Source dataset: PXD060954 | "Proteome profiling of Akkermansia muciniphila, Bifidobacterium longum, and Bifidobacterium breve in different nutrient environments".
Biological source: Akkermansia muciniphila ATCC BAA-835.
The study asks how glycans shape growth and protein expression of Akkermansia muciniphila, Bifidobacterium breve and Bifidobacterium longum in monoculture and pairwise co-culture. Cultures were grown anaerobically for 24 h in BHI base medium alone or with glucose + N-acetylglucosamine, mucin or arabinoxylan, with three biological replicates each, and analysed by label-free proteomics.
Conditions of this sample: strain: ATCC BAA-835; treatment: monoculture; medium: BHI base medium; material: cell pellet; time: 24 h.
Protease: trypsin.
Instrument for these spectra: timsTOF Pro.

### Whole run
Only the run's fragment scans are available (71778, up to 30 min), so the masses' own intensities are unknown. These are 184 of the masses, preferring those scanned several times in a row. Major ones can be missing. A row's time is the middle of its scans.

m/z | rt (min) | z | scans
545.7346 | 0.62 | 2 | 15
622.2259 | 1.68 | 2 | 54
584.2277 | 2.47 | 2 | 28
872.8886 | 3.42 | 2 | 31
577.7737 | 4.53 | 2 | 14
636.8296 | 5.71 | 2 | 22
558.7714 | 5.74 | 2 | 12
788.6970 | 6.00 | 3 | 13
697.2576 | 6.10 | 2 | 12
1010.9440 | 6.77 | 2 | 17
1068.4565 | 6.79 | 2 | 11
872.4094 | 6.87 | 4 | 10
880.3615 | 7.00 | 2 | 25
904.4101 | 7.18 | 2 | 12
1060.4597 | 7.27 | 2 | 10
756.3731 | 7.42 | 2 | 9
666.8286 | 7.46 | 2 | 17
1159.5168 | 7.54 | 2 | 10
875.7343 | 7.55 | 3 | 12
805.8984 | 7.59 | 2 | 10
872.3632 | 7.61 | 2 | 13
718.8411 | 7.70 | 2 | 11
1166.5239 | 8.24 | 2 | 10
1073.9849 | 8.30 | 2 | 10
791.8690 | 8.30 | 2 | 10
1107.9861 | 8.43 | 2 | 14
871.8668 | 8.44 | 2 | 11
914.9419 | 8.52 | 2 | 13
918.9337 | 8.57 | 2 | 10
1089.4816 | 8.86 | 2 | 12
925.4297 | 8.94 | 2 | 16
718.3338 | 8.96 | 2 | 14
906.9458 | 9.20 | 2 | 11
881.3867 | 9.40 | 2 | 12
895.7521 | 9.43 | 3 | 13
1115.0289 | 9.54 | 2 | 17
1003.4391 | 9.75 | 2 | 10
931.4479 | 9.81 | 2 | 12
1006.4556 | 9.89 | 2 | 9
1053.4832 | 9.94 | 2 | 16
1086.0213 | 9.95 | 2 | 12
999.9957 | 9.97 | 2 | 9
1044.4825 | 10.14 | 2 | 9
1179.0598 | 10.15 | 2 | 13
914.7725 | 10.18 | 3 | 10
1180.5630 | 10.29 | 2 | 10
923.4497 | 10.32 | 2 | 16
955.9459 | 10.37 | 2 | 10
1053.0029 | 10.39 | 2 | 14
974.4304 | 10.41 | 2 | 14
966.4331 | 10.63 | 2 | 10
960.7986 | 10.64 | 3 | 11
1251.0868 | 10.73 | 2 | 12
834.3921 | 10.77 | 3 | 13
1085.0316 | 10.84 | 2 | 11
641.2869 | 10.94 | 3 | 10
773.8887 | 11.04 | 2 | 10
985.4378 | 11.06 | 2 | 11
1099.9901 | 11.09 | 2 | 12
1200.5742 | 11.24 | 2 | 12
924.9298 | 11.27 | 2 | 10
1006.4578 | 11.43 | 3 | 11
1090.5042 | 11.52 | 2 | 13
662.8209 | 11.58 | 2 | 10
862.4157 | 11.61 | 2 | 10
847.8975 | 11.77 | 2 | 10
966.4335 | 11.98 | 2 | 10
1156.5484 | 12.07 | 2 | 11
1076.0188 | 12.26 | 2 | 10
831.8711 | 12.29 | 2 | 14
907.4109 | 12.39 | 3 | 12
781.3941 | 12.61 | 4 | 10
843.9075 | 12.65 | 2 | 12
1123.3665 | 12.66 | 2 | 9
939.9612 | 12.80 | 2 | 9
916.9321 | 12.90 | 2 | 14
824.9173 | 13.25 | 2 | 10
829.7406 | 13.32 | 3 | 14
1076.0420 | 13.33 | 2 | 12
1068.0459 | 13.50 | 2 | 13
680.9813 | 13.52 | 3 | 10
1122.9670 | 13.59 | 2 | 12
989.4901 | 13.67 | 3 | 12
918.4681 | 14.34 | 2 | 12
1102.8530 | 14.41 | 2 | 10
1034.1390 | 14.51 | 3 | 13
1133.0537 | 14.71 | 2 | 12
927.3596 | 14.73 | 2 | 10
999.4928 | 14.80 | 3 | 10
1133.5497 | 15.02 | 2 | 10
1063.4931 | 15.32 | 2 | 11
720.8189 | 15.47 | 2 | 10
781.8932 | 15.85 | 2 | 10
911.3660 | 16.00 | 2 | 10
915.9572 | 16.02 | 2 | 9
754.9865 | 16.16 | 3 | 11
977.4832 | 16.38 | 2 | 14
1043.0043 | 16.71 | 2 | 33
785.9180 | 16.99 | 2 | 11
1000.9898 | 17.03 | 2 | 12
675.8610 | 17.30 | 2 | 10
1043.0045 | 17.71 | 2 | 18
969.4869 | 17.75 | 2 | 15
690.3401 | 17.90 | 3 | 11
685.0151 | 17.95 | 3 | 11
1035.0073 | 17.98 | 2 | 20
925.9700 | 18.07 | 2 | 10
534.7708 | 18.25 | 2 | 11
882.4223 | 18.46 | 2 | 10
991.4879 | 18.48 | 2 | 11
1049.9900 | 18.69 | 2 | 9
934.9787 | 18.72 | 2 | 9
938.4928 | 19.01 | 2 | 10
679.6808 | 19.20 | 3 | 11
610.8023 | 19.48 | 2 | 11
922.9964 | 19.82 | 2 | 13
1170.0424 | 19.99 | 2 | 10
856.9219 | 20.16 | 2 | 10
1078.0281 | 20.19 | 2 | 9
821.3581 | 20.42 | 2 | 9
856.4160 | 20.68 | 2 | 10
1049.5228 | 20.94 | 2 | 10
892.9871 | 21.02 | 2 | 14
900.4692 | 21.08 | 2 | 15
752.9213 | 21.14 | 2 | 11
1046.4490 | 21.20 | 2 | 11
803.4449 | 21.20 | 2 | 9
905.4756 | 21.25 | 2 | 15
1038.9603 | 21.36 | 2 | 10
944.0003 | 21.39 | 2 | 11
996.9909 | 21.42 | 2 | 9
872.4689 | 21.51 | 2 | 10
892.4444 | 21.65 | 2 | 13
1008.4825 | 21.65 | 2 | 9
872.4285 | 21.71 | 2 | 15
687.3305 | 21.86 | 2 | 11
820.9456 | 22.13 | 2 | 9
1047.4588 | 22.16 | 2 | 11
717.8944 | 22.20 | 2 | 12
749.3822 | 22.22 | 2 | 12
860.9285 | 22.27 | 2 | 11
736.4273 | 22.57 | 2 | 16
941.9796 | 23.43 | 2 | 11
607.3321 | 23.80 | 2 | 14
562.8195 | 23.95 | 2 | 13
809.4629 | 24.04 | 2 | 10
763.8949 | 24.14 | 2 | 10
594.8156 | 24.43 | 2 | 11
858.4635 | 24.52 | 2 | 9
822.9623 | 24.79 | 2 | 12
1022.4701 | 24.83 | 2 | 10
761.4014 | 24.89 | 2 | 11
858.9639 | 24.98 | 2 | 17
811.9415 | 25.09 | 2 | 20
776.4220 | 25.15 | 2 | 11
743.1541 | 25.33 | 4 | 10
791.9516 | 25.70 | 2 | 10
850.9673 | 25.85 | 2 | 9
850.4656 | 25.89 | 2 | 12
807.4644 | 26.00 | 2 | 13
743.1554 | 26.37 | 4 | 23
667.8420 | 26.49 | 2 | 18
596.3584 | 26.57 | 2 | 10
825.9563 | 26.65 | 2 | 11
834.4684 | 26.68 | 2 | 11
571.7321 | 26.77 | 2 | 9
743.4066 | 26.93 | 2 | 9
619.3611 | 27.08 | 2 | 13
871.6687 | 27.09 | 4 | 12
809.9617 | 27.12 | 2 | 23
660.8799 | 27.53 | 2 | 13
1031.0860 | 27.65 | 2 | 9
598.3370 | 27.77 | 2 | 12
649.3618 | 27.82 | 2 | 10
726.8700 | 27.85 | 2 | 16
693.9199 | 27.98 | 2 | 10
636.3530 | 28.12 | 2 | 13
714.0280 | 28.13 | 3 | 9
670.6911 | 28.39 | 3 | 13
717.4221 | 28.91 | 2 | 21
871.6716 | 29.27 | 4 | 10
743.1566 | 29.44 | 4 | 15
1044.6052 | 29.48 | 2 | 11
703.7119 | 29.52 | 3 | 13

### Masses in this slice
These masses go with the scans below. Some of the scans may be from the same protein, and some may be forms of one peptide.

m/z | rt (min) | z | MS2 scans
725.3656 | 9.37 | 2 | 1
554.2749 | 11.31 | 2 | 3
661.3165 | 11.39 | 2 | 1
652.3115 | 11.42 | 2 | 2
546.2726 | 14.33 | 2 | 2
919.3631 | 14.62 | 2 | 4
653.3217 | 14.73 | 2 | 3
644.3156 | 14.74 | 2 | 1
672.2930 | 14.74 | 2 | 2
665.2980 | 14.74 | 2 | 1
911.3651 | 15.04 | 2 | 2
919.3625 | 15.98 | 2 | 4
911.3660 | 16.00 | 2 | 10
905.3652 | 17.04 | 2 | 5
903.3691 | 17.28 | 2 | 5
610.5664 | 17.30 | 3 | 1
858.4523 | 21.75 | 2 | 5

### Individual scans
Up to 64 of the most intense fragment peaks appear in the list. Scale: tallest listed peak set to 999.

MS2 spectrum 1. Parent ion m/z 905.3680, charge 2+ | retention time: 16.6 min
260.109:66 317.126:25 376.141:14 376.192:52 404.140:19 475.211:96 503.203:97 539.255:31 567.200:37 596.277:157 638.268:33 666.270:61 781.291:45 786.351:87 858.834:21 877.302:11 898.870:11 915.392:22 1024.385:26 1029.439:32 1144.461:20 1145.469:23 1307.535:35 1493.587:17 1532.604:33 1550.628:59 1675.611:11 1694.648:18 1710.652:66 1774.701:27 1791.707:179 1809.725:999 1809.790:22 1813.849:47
Annotation:
376.192,y_3
539.255,y_4
596.277,y_5
786.351,y_6
915.392,y_7
1029.439,y_8
1144.461,y_9
1307.535,y_10
1493.587,y_11
1550.628,y_12
1710.652,y_13
260.109,b_2
317.126,b_3
503.203,b_4
666.270,b_5
781.291,b_6
1024.385,b_8
1532.604,y_12-18
475.211,a_4
1809.725,prec
404.140,int C[+57.0215]GW
567.200,int C[+57.0215]GWY
1145.469,y_9 13C
Sequence: VC[+57.0215]GWYDNEW[+3.9949]GYSNR (confidence 0.90)
Source protein: Glyceraldehyde-3-phosphate dehydrogenase (Amuc_1417, B2UKW7)

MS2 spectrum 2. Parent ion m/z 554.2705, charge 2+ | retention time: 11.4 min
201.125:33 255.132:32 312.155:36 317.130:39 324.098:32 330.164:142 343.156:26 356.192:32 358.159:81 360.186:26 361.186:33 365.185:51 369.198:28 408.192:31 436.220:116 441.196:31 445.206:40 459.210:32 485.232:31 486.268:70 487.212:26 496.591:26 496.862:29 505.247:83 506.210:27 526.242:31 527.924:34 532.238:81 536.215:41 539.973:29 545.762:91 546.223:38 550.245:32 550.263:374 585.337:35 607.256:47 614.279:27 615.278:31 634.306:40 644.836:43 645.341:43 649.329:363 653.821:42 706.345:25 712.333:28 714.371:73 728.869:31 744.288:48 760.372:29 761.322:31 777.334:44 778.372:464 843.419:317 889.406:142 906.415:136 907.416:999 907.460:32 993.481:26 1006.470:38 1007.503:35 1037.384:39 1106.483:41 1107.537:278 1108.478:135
Annotation:
365.185,y_3
436.220,y_4
550.263,y_5
649.329,y_6
778.372,y_7
907.416,y_8
1006.470,y_9
201.125,b_2
330.164,b_3
459.210,b_4
486.268,y_5-64
585.337,y_6-64
714.371,y_7-64
760.372,y_7-18
843.419,y_8-64
889.406,y_8-18
445.206,y_8-18(2+)
312.155,b_3-18
441.196,b_4-18
545.762,prec-17(2+)
1107.537,prec
356.192,int VNAA
358.159,int VEE
Sequence: TVEEVNAAM[+15.9949]K (confidence 0.99)
Source protein: Glyceraldehyde-3-phosphate dehydrogenase (Amuc_1417, B2UKW7)

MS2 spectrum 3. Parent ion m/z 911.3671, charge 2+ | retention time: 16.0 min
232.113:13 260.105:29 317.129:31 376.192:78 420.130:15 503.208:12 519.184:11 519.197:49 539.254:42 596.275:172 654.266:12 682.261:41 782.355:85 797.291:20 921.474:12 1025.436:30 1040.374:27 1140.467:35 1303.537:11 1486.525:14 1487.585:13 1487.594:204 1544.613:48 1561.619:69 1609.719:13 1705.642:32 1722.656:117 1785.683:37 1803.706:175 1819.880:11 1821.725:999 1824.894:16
Against scan 1, the neutral mass is about 12.00 Da heavier. Shared peaks include that scan's b_2, b_3, y_3, y_4 and y_5. Shifted by that mass: scan 1's y_13 to 1722.656.
Annotation:
376.192,y_3
539.254,y_4
596.275,y_5
782.355,y_6
1025.436,y_8
1140.467,y_9
1303.537,y_10
1722.656,y_13
260.105,b_2
317.129,b_3
519.197,b_4
682.261,b_5
797.291,b_6
1040.374,b_8
1487.594,y_11-18
1544.613,y_12-18
1705.642,y_13-17
232.113,a_2
654.266,a_5
1821.725,prec
420.130,int C[+57.0215]GW[+15.9949]
Sequence: VC[+57.0215]GW[+15.9949]YDNEWGYSNR (confidence 0.90)
Source protein: Glyceraldehyde-3-phosphate dehydrogenase (Amuc_1417, B2UKW7)

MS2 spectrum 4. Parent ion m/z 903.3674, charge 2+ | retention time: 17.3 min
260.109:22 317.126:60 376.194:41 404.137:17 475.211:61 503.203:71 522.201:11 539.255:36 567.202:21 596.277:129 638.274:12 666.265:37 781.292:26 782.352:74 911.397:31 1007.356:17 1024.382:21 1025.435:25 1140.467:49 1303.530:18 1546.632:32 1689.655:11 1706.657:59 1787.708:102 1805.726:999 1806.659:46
Compared with scan 1, the neutral mass is about 4.00 Da lighter. The peaks in common include scan 1's b_3, b_4, b_5, b_6, b_8, y_3, y_4 and y_5. Moved by the same mass: that scan's y_6 to 782.352, y_7 to 911.397, y_8 to 1025.435, y_9 to 1140.467, y_10 to 1303.530.
Annotation:
376.194,y_3
539.255,y_4
596.277,y_5
782.352,y_6
911.397,y_7
1025.435,y_8
1140.467,y_9
1303.530,y_10
1546.632,y_12
1706.657,y_13
260.109,b_2
317.126,b_3
503.203,b_4
666.265,b_5
781.292,b_6
1024.382,b_8
1689.655,y_13-17
1007.356,b_8-17
475.211,a_4
638.274,a_5
1805.726,prec
404.137,int C[+57.0215]GW
567.202,int C[+57.0215]GWY
Sequence: VC[+57.0215]GWYDNEWGYSNR (confidence 0.99)
Source protein: Glyceraldehyde-3-phosphate dehydrogenase (Amuc_1417, B2UKW7)

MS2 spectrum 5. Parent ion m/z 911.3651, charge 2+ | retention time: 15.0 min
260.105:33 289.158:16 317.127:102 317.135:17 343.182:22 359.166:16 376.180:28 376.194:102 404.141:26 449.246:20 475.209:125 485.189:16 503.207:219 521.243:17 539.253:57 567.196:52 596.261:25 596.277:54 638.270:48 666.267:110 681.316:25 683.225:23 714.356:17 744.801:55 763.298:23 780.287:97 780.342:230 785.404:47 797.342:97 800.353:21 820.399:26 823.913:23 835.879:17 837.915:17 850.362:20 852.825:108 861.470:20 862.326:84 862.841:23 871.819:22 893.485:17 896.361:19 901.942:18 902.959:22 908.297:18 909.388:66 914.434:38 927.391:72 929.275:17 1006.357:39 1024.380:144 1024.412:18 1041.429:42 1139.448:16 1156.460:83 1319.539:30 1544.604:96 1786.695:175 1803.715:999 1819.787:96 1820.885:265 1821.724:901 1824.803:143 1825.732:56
Same precursor as scan 3. A modification may sit on another residue here, which would move the fragments between the two sites. The peaks in common include that scan's b_2, b_3, y_3, y_4 and y_5.
Annotation:
289.158,y_2
376.194,y_3
539.253,y_4
596.277,y_5
927.391,y_7
1041.429,y_8
1156.460,y_9
1319.539,y_10
260.105,b_2
317.127,b_3
503.207,b_4
666.267,b_5
1024.380,b_8
359.166,y_3-17
521.243,y_4-18
780.342,y_6-18
909.388,y_7-18
1024.412,y_8-17
1139.448,y_9-17
744.801,y_11-17(2+)
1544.604,y_12-18
852.825,y_13-18(2+)
485.189,b_4-18
1006.357,b_8-18
475.209,a_4
638.270,a_5
1821.724,prec
567.196,int C[+57.0215]GWY
Sequence: VC[+57.0215]GWYDNEW[+15.9949]GYSNR (confidence 0.90)
Source protein: Glyceraldehyde-3-phosphate dehydrogenase (Amuc_1417, B2UKW7)

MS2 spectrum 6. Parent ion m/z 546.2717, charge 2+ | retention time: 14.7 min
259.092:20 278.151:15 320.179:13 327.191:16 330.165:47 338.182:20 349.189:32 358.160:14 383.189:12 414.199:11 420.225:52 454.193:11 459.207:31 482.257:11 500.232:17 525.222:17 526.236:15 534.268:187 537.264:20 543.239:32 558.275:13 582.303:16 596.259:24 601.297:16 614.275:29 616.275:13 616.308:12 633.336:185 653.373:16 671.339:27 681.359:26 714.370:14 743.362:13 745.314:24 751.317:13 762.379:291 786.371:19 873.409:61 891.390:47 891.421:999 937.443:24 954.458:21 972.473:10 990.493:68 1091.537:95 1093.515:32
Compared with scan 2, this peptide measures about 16.00 Da lighter. The peaks in common include scan 2's b_3 and b_4. Shifted by that mass: that scan's y_3 to 349.189, y_4 to 420.225, y_5 to 534.268, y_6 to 633.336, y_7 to 762.379.
Annotation:
278.151,y_2
349.189,y_3
420.225,y_4
534.268,y_5
633.336,y_6
762.379,y_7
891.421,y_8
990.493,y_9
330.165,b_3
459.207,b_4
558.275,b_5
616.308,y_6-17
873.409,y_8-18
972.473,y_9-18
537.264,prec-18(2+)
1091.537,prec
259.092,int EE
358.160,int VEE
414.199,int EVNA
Sequence: TVEEVNAAMK (confidence 0.99)
Source protein: Glyceraldehyde-3-phosphate dehydrogenase (Amuc_1417, B2UKW7)

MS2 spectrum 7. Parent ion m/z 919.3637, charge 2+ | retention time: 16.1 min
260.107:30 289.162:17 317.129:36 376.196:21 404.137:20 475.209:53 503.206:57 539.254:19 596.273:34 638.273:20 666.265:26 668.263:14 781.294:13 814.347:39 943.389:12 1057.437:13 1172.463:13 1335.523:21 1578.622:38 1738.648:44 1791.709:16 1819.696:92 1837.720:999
Relative to scan 4, this peptide measures about 31.99 Da heavier. Recurring here: that scan's b_2, b_3, b_4, b_5, b_6, y_3, y_4 and y_5. Shifted by that mass: that scan's y_6 to 814.347, y_7 to 943.389, y_8 to 1057.437, y_9 to 1172.463, y_10 to 1335.523.
Annotation:
289.162,y_2
376.196,y_3
539.254,y_4
596.273,y_5
814.347,y_6
943.389,y_7
1057.437,y_8
1172.463,y_9
1335.523,y_10
668.263,y_10(2+)
1578.622,y_12
1738.648,y_13
260.107,b_2
317.129,b_3
503.206,b_4
666.265,b_5
781.294,b_6
475.209,a_4
638.273,a_5
1837.720,prec
404.137,int C[+57.0215]GW
Sequence: VC[+57.0215]GWYDNEW[+31.9898]GYSNR (confidence 0.90)
Source protein: Glyceraldehyde-3-phosphate dehydrogenase (Amuc_1417, B2UKW7)

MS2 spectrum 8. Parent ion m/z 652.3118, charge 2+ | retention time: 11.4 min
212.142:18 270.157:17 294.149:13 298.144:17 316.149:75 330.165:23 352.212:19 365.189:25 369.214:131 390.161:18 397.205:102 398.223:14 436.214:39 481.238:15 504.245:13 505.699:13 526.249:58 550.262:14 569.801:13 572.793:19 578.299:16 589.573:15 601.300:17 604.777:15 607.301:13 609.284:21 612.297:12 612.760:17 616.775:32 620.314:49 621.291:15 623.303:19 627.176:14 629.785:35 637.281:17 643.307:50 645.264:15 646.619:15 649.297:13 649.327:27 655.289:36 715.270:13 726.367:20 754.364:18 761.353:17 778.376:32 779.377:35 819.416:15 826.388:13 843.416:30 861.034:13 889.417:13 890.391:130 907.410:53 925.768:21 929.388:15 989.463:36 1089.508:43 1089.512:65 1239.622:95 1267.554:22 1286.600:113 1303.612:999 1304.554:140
Relative to scan 2, this peptide measures about 196.08 Da heavier. Shared peaks include scan 2's y_3, y_4, y_5, y_6, y_7 and y_8. Moved by the same mass: that scan's b_2 to 397.205 (b_4 here), b_3 to 526.249 (b_5 here), b_4 to 655.289 (b_6 here).
Annotation:
294.149,y_2
365.189,y_3
436.214,y_4
550.262,y_5
649.327,y_6
778.376,y_7
907.410,y_8
1089.512,y_10
298.144,b_3
397.205,b_4
526.249,b_5
655.289,b_6
754.364,b_7
761.353,y_7-17
843.416,y_8-64
889.417,y_8-18
890.391,y_8-17
989.463,y_9-17
637.281,b_6-18
369.214,a_4
726.367,a_7
620.314,prec-64(2+)
643.307,prec-18(2+)
1303.612,prec
Sequence: DVT[-18.0106]VEEVNAAM[+15.9949]K (confidence 0.50)
Source protein: Glyceraldehyde-3-phosphate dehydrogenase (Amuc_1417, B2UKW7), if the peptide is right

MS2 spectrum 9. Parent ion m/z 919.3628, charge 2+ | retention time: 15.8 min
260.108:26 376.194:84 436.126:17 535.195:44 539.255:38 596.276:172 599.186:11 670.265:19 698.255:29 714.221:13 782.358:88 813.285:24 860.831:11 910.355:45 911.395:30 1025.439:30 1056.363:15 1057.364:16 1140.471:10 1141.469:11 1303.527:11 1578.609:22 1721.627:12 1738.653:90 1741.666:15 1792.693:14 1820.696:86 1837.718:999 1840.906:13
Same precursor as scan 7 and at about the same time. A modification may sit on another residue here, which would move the fragments between the two sites. Shared peaks include scan 7's b_2, y_3, y_4, y_5, y_12 and y_13.
Annotation:
376.194,y_3
539.255,y_4
596.276,y_5
782.358,y_6
911.395,y_7
1025.439,y_8
1140.471,y_9
1303.527,y_10
1578.609,y_12
1738.653,y_13
260.108,b_2
535.195,b_4
698.255,b_5
813.285,b_6
1056.363,b_8
1721.627,y_13-17
860.831,y_13-18(2+)
670.265,a_5
910.355,prec-18(2+)
1837.718,prec
436.126,int C[+57.0215]GW[+31.9898]
599.186,int C[+57.0215]GW[+31.9898]Y
1057.364,b_8 13C
1141.469,y_9 13C
Sequence: VC[+57.0215]GW[+31.9898]YDNEWGYSNR (confidence 0.90)
Source protein: Glyceraldehyde-3-phosphate dehydrogenase (Amuc_1417, B2UKW7)

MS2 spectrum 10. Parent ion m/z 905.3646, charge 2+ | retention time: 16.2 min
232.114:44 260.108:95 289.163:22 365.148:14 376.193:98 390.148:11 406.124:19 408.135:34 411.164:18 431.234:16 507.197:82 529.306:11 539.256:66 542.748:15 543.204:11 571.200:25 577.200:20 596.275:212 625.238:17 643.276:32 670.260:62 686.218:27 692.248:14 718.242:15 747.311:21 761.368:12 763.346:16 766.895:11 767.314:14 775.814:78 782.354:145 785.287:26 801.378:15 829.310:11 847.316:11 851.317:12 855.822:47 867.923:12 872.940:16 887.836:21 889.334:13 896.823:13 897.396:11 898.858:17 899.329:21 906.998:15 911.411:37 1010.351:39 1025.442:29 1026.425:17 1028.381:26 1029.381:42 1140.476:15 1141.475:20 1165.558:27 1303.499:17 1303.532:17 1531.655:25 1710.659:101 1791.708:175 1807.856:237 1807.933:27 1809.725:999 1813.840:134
The same precursor as scan 1 and at about the same time. A modification may sit on another residue here, which would move the fragments between the two sites. The peaks in common include scan 1's b_2, y_3, y_4, y_5 and y_13.
Annotation:
289.163,y_2
376.193,y_3
539.256,y_4
596.275,y_5
782.354,y_6
911.411,y_7
1025.442,y_8
1140.476,y_9
1303.532,y_10
747.311,y_11(2+)
775.814,y_12(2+)
1710.659,y_13
855.822,y_13(2+)
260.108,b_2
507.197,b_4
670.260,b_5
785.287,b_6
899.329,b_7
1028.381,b_8
643.276,y_10-18(2+)
767.314,y_12-17(2+)
847.316,y_13-17(2+)
1010.351,b_8-18
232.114,a_2
1809.725,prec
408.135,int C[+57.0215]GW[+3.9949]
411.164,int GW[+3.9949]Y
571.200,int C[+57.0215]GW[+3.9949]Y
1141.475,y_9 13C
Sequence: VC[+57.0215]GW[+3.9949]YDNEWGYSNR (confidence 0.90)
Source protein: Glyceraldehyde-3-phosphate dehydrogenase (Amuc_1417, B2UKW7)

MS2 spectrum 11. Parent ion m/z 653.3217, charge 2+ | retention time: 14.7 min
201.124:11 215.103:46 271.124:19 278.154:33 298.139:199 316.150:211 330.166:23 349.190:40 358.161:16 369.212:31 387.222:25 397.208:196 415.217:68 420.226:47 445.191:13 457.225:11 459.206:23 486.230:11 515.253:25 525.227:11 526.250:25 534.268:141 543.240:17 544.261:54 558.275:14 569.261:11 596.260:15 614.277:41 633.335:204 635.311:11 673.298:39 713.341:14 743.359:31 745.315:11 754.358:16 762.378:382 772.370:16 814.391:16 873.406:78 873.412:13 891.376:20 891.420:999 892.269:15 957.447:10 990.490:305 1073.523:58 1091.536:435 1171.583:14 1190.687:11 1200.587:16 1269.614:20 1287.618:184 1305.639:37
Relative to scan 6, this peptide measures about 214.10 Da heavier. Recurring here: scan 6's y_2, y_3, y_4, y_5, y_6, y_7, y_8 and y_9. Shifted by that mass: that scan's b_3 to 544.261 (b_5 here), b_4 to 673.298 (b_6 here), b_5 to 772.370 (b_7 here).
Annotation:
278.154,y_2
349.190,y_3
420.226,y_4
534.268,y_5
633.335,y_6
762.378,y_7
891.420,y_8
990.490,y_9
1091.536,y_10
215.103,b_2
316.150,b_3
415.217,b_4
544.261,b_5
673.298,b_6
772.370,b_7
957.447,b_9
873.412,y_8-18
1073.523,y_10-18
298.139,b_3-18
397.208,b_4-18
526.250,b_5-18
754.358,b_7-18
387.222,a_4
1305.639,prec
201.124,int VT
330.166,int TVE
358.161,int VEE
457.225,int VEEV
459.206,int TVEE
Sequence: DVTVEEVNAAMK (confidence 0.99)
Source protein: Glyceraldehyde-3-phosphate dehydrogenase (Amuc_1417, B2UKW7)

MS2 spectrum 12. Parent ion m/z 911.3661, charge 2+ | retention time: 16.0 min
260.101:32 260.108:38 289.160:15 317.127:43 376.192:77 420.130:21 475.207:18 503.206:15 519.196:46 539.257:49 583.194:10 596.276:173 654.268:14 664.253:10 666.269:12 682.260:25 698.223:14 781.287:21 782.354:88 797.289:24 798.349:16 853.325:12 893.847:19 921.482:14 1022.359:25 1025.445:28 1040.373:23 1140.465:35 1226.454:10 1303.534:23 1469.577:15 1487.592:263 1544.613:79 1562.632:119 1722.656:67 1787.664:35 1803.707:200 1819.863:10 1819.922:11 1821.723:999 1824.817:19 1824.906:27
The same precursor as scan 5. A modification may sit on another residue here, which would move the fragments between the two sites. Recurring here: scan 5's b_2, b_3, y_2, y_3, y_4 and y_5.
Annotation:
289.160,y_2
376.192,y_3
539.257,y_4
596.276,y_5
782.354,y_6
1025.445,y_8
1140.465,y_9
1303.534,y_10
1562.632,y_12
1722.656,y_13
260.108,b_2
317.127,b_3
519.196,b_4
682.260,b_5
797.289,b_6
1040.373,b_8
1226.454,b_9
1487.592,y_11-18
1544.613,y_12-18
853.325,y_13-17(2+)
664.253,b_5-18
1022.359,b_8-18
654.268,a_5
1821.723,prec
260.101,int GW[+15.9949]
420.130,int C[+57.0215]GW[+15.9949]
583.194,int C[+57.0215]GW[+15.9949]Y
Sequence: VC[+57.0215]GW[+15.9949]YDNEWGYSNR (confidence 0.75)
Source protein: Glyceraldehyde-3-phosphate dehydrogenase (Amuc_1417, B2UKW7), if the peptide is right

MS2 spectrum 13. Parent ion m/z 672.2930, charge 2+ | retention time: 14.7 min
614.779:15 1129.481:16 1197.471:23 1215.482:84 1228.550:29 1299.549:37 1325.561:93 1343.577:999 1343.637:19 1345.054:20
Annotation:
1129.481,y_10
1228.550,y_11
614.779,y_11(2+)
1197.471,b_11
1343.577,prec
Sequence: DVTVEEVNAAMK with a calcium ion in place of two protons (+37.947 Da) (unlocalised) (confidence 0.40)
Source protein: Glyceraldehyde-3-phosphate dehydrogenase (Amuc_1417, B2UKW7), if the peptide is right

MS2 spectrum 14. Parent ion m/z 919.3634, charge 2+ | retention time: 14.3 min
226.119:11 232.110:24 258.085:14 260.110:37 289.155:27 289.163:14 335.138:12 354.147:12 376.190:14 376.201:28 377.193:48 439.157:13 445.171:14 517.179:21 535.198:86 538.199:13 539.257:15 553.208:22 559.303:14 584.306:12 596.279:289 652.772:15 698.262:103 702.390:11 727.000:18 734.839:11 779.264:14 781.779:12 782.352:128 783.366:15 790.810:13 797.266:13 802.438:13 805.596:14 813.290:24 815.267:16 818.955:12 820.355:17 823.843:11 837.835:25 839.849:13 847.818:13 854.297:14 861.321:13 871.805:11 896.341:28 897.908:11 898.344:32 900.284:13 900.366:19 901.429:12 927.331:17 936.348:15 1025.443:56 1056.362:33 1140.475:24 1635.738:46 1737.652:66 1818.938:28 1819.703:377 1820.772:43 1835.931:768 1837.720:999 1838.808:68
The same precursor as scan 7, but 2 min earlier. A modification may sit on another residue here, which would move the fragments between the two sites. Recurring here: that scan's b_2, y_2, y_3, y_4 and y_5.
Annotation:
289.163,y_2
376.190,y_3
539.257,y_4
596.279,y_5
782.352,y_6
1025.443,y_8
1140.475,y_9
260.110,b_2
535.198,b_4
698.262,b_5
813.290,b_6
927.331,b_7
1056.362,b_8
861.321,y_13-17(2+)
517.179,b_4-18
232.110,a_2
1837.720,prec
Sequence: VC[+57.0215]GW[+31.9898]YDNEWGYSNR (confidence 0.90)
Source protein: Glyceraldehyde-3-phosphate dehydrogenase (Amuc_1417, B2UKW7)

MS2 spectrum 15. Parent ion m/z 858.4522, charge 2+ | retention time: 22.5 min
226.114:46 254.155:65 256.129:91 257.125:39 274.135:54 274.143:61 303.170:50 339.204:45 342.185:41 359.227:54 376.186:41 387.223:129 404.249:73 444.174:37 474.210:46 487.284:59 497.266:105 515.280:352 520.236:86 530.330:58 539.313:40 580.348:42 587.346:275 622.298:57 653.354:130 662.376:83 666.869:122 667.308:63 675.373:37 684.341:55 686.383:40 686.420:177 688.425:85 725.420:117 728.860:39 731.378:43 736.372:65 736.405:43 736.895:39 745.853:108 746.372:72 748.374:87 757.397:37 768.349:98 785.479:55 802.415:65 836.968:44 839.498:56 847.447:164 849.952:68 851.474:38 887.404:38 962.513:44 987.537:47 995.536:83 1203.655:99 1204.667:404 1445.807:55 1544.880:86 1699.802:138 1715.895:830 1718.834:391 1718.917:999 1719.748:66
Annotation:
530.330,y_5
587.346,y_6
686.420,y_7
785.479,y_8
376.186,b_3
520.236,b_5
667.308,b_6
768.349,b_7
849.952,prec-17(2+)
1715.895,prec
Sequence: IFDSGFTYVVGGNLVK (confidence 0.90)
Source protein: Glyceraldehyde-3-phosphate dehydrogenase (Amuc_1417, B2UKW7)

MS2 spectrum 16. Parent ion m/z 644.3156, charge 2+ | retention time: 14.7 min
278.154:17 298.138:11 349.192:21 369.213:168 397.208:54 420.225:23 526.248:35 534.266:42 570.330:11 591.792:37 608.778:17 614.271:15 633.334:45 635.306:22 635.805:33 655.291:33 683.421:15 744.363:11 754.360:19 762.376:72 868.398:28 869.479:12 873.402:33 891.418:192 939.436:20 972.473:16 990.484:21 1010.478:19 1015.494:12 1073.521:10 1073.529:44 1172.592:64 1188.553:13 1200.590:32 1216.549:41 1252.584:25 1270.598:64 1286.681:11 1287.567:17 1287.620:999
Against scan 11, this peptide measures about 18.01 Da lighter. Shared peaks include scan 11's y_2, y_3, y_4, y_5, y_6, y_7, y_8 and y_9. Shifted by that mass: scan 11's b_3 to 298.138, b_4 to 397.208, b_5 to 526.248, b_6 to 655.291, b_7 to 754.360.
Annotation:
278.154,y_2
349.192,y_3
420.225,y_4
534.266,y_5
633.334,y_6
762.376,y_7
891.418,y_8
990.484,y_9
1073.529,y_10
1172.592,y_11
298.138,b_3
397.208,b_4
526.248,b_5
655.291,b_6
754.360,b_7
868.398,b_8
939.436,b_9
1010.478,b_10
744.363,y_7-18
873.402,y_8-18
972.473,y_9-18
369.213,a_4
635.306,prec-18(2+)
635.805,prec-17(2+)
1287.620,prec
Sequence: DVT[-18.0106]VEEVNAAMK (confidence 0.85)
Source protein: Glyceraldehyde-3-phosphate dehydrogenase (Amuc_1417, B2UKW7)

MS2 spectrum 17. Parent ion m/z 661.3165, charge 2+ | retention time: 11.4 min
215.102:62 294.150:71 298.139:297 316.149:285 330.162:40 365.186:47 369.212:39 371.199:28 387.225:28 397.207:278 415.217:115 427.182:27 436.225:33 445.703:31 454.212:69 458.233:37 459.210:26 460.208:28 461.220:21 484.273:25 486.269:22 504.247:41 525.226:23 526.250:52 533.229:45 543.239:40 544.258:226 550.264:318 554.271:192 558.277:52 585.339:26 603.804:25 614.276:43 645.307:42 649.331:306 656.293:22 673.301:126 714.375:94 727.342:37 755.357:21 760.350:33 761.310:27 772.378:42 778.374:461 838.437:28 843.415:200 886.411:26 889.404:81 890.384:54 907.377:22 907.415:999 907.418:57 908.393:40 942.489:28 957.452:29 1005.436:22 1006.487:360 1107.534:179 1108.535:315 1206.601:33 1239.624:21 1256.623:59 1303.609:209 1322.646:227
Compared with scan 11, the neutral mass is about 15.99 Da heavier. The peaks in common include that scan's b_2, b_3, b_4, b_5, b_6, b_7 and b_9. Moved by the same mass: scan 11's y_2 to 294.150, y_3 to 365.186, y_4 to 436.225, y_5 to 550.264, y_6 to 649.331.
Annotation:
294.150,y_2
365.186,y_3
436.225,y_4
550.264,y_5
649.331,y_6
778.374,y_7
907.418,y_8
454.212,y_8(2+)
1006.487,y_9
1107.534,y_10
554.271,y_10(2+)
1206.601,y_11
603.804,y_11(2+)
215.102,b_2
316.149,b_3
415.217,b_4
544.258,b_5
673.301,b_6
772.378,b_7
886.411,b_8
957.452,b_9
486.269,y_5-64
714.375,y_7-64
843.415,y_8-64
889.404,y_8-18
890.384,y_8-17
445.703,y_8-17(2+)
942.489,y_9-64
298.139,b_3-18
397.207,b_4-18
526.250,b_5-18
387.225,a_4
645.307,a_6
330.162,int TVE
459.210,int TVEE
Sequence: DVTVEEVNAAM[+15.9949]K (confidence 0.99)
Source protein: Glyceraldehyde-3-phosphate dehydrogenase (Amuc_1417, B2UKW7)

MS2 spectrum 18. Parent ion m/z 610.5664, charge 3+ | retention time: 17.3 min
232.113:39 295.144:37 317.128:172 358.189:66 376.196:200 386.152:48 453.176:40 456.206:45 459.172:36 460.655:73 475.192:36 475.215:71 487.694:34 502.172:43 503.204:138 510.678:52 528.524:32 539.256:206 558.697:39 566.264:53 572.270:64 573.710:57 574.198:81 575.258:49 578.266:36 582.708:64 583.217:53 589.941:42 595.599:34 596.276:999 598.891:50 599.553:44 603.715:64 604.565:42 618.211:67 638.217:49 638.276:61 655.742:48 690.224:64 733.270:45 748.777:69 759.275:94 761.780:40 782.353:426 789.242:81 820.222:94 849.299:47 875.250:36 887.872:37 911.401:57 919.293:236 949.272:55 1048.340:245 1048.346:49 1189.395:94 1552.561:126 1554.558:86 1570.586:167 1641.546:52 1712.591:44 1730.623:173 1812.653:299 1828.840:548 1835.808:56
Relative to scan 4, this peptide measures about 23.96 Da heavier. Shared peaks include scan 4's b_3, b_4, y_3, y_4, y_5, y_6 and y_7. Shifted by that mass: that scan's b_8 to 1048.340, y_12 to 1570.586, y_13 to 1730.623.
Annotation:
376.196,y_3
539.256,y_4
596.276,y_5
782.353,y_6
911.401,y_7
456.206,y_7(2+)
582.708,y_9(2+)
1570.586,y_12
1730.623,y_13
317.128,b_3
503.204,b_4
919.293,b_7
1048.340,b_8
358.189,y_3-18
578.266,y_5-18
573.710,y_9-18(2+)
574.198,y_9-17(2+)
655.742,y_10-17(2+)
748.777,y_11-17(2+)
1552.561,y_12-18
1712.591,y_13-18
232.113,a_2
475.215,a_4
604.565,prec-18(3+)
Sequence: VC[+57.0215]GWYDNEWGYSNR + an aluminium ion in place of three protons (+23.958 Da) (site open) (confidence 0.90)
Source protein: Glyceraldehyde-3-phosphate dehydrogenase (Amuc_1417, B2UKW7)

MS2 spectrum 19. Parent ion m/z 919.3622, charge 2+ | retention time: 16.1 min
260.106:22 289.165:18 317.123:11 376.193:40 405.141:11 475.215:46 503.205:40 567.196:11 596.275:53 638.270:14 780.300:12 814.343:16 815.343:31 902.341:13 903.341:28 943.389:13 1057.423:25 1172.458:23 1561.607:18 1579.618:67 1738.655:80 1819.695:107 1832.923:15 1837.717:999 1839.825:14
Same precursor as scan 9 and at about the same time. A modification may sit on another residue here, which would move the fragments between the two sites. The peaks in common include scan 9's b_2, y_3, y_5 and y_13.
Annotation:
289.165,y_2
376.193,y_3
596.275,y_5
814.343,y_6
943.389,y_7
1057.423,y_8
1172.458,y_9
1738.655,y_13
260.106,b_2
317.123,b_3
503.205,b_4
1561.607,y_12-17
1837.717,prec
405.141,int EW[+31.9898]G
Sequence: VC[+57.0215]GWYDNEW[+31.9898]GYSNR (confidence 0.90)
Source protein: Glyceraldehyde-3-phosphate dehydrogenase (Amuc_1417, B2UKW7)

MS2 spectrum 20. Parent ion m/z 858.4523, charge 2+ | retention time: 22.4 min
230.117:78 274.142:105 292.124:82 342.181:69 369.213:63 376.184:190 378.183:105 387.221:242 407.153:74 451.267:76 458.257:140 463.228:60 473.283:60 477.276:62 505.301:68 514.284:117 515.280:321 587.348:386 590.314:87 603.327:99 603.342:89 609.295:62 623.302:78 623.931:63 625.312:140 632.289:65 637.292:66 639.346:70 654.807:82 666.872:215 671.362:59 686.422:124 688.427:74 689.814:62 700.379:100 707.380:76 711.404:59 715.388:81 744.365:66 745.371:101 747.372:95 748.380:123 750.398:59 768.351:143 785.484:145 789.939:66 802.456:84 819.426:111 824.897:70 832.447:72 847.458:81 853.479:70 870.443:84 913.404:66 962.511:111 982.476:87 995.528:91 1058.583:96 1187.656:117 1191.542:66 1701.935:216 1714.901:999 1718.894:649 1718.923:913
Same precursor as scan 15 and at about the same time. Recurring here: that scan's b_3, b_7, y_6, y_7 and y_8.
Annotation:
587.348,y_6
686.422,y_7
785.484,y_8
376.184,b_3
768.351,b_7
590.314,y_11-17(2+)
913.404,b_8-18
Sequence: IFDSGFTYVVGGNLVK (confidence 0.90)
Source protein: Glyceraldehyde-3-phosphate dehydrogenase (Amuc_1417, B2UKW7)

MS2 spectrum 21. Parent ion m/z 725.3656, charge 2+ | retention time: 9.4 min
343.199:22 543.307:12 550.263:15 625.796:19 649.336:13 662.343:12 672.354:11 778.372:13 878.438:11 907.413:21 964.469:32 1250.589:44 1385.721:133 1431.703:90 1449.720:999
Compared with scan 17, the neutral mass is about 128.10 Da heavier. Shared peaks include scan 17's y_5, y_6, y_7 and y_8. Moved by the same mass: that scan's b_2 to 343.199 (b_3 here), b_4 to 543.307 (b_5 here), b_5 to 672.354 (b_6 here).
Annotation:
550.263,y_5
649.336,y_6
778.372,y_7
907.413,y_8
343.199,b_3
543.307,b_5
672.354,b_6
1449.720,prec
Sequence: KDVTVEEVNAAM[+15.9949]K (confidence 0.90)
Source protein: Glyceraldehyde-3-phosphate dehydrogenase (Amuc_1417, B2UKW7)

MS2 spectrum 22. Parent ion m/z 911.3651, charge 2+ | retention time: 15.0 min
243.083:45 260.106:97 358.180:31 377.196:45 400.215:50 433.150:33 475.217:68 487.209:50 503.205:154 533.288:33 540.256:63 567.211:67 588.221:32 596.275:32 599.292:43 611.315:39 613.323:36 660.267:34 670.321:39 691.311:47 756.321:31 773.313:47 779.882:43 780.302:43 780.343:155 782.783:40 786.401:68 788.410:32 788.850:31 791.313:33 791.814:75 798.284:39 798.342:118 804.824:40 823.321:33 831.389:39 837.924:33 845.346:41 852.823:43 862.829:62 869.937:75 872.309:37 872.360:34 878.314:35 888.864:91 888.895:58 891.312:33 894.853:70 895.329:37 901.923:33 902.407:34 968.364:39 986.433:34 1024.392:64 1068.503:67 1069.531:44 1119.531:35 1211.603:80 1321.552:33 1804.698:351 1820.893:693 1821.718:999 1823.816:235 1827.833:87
Annotation:
596.275,y_5
798.342,y_6
660.267,y_10(2+)
260.106,b_2
503.205,b_4
895.329,b_7
1024.392,b_8
358.180,y_3-18
780.343,y_6-18
773.313,y_12-17(2+)
852.823,y_13-18(2+)
878.314,b_7-17
1821.718,prec
Sequence: VC[+57.0215]GWYDNEW[+15.9949]GYSNR (confidence 0.35)
Source protein: Glyceraldehyde-3-phosphate dehydrogenase (Amuc_1417, B2UKW7), if the peptide is right

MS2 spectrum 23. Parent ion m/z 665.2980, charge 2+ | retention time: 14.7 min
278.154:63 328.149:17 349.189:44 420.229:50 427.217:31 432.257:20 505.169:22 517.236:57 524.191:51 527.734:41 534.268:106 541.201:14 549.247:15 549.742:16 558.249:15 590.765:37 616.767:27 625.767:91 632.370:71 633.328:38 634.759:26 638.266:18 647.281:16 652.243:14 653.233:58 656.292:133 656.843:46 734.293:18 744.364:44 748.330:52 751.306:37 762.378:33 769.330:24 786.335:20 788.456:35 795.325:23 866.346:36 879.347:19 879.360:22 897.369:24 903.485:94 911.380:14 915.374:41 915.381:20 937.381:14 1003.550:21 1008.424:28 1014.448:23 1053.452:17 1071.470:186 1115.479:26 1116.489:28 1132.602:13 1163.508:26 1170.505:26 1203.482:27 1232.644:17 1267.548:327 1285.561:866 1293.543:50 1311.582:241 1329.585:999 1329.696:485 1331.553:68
Annotation:
278.154,y_2
349.189,y_3
420.229,y_4
534.268,y_5
633.328,y_6
762.378,y_7
915.381,y_8
1014.448,y_9
1115.479,y_10
558.249,y_10(2+)
517.236,y_5-17
744.364,y_7-18
897.369,y_8-18
549.247,y_10-18(2+)
549.742,y_10-17(2+)
656.292,prec-18(2+)
1329.585,prec
1116.489,y_10 13C
Sequence: DVTVEEVNAAMK + an aluminium ion in place of three protons (+23.958 Da) (site open) (confidence 0.40)
Source protein: Glyceraldehyde-3-phosphate dehydrogenase (Amuc_1417, B2UKW7), if the peptide is right

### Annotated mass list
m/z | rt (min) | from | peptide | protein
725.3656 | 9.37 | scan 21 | KDVTVEEVNAAM[+15.9949]K | Glyceraldehyde-3-phosphate dehydrogenase (B2UKW7)
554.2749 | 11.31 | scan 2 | TVEEVNAAM[+15.9949]K | Glyceraldehyde-3-phosphate dehydrogenase (B2UKW7)
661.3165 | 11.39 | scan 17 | DVTVEEVNAAM[+15.9949]K | Glyceraldehyde-3-phosphate dehydrogenase (B2UKW7)
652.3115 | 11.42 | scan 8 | DVT[-18.0106]VEEVNAAM[+15.9949]K (uncertain) | Glyceraldehyde-3-phosphate dehydrogenase (B2UKW7), if the peptide is right
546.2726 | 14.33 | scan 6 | TVEEVNAAMK | Glyceraldehyde-3-phosphate dehydrogenase (B2UKW7)
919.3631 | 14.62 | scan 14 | VC[+57.0215]GW[+31.9898]YDNEWGYSNR | Glyceraldehyde-3-phosphate dehydrogenase (B2UKW7)
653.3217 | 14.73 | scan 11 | DVTVEEVNAAMK | Glyceraldehyde-3-phosphate dehydrogenase (B2UKW7)
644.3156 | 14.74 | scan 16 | DVT[-18.0106]VEEVNAAMK | Glyceraldehyde-3-phosphate dehydrogenase (B2UKW7)
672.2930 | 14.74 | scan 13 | DVTVEEVNAAMK + a calcium ion in place of two protons (+37.947 Da) (site open) (only a guess) | Glyceraldehyde-3-phosphate dehydrogenase (B2UKW7), if the peptide is right
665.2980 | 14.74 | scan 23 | DVTVEEVNAAMK + an aluminium ion in place of three protons (+23.958 Da) (site open) (only a guess) | Glyceraldehyde-3-phosphate dehydrogenase (B2UKW7), if the peptide is right
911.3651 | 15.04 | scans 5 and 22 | VC[+57.0215]GWYDNEW[+15.9949]GYSNR | Glyceraldehyde-3-phosphate dehydrogenase (B2UKW7)
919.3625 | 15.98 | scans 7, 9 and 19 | VC[+57.0215]GWYDNEW[+31.9898]GYSNR | Glyceraldehyde-3-phosphate dehydrogenase (B2UKW7)
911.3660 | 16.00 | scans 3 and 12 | VC[+57.0215]GW[+15.9949]YDNEWGYSNR | Glyceraldehyde-3-phosphate dehydrogenase (B2UKW7)
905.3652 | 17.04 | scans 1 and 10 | VC[+57.0215]GWYDNEW[+3.9949]GYSNR | Glyceraldehyde-3-phosphate dehydrogenase (B2UKW7)
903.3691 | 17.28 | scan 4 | VC[+57.0215]GWYDNEWGYSNR | Glyceraldehyde-3-phosphate dehydrogenase (B2UKW7)
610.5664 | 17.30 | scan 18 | VC[+57.0215]GWYDNEWGYSNR with an aluminium ion in place of three protons (+23.958 Da); the site is not settled | Glyceraldehyde-3-phosphate dehydrogenase (B2UKW7)
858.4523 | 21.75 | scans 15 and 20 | IFDSGFTYVVGGNLVK | Glyceraldehyde-3-phosphate dehydrogenase (B2UKW7)

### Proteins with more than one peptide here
- Scans 1, 2, 3, 4, 5, 6, 7, 9, 10, 11, 14, 15, 16, 17, 18, 19, 20 and 21: 5 peptides of Glyceraldehyde-3-phosphate dehydrogenase (Amuc_1417, B2UKW7). These scans cover residues 249-261 and 292-321 of its 341 residues. Scans 8, 12, 13, 22 and 23 may belong here too.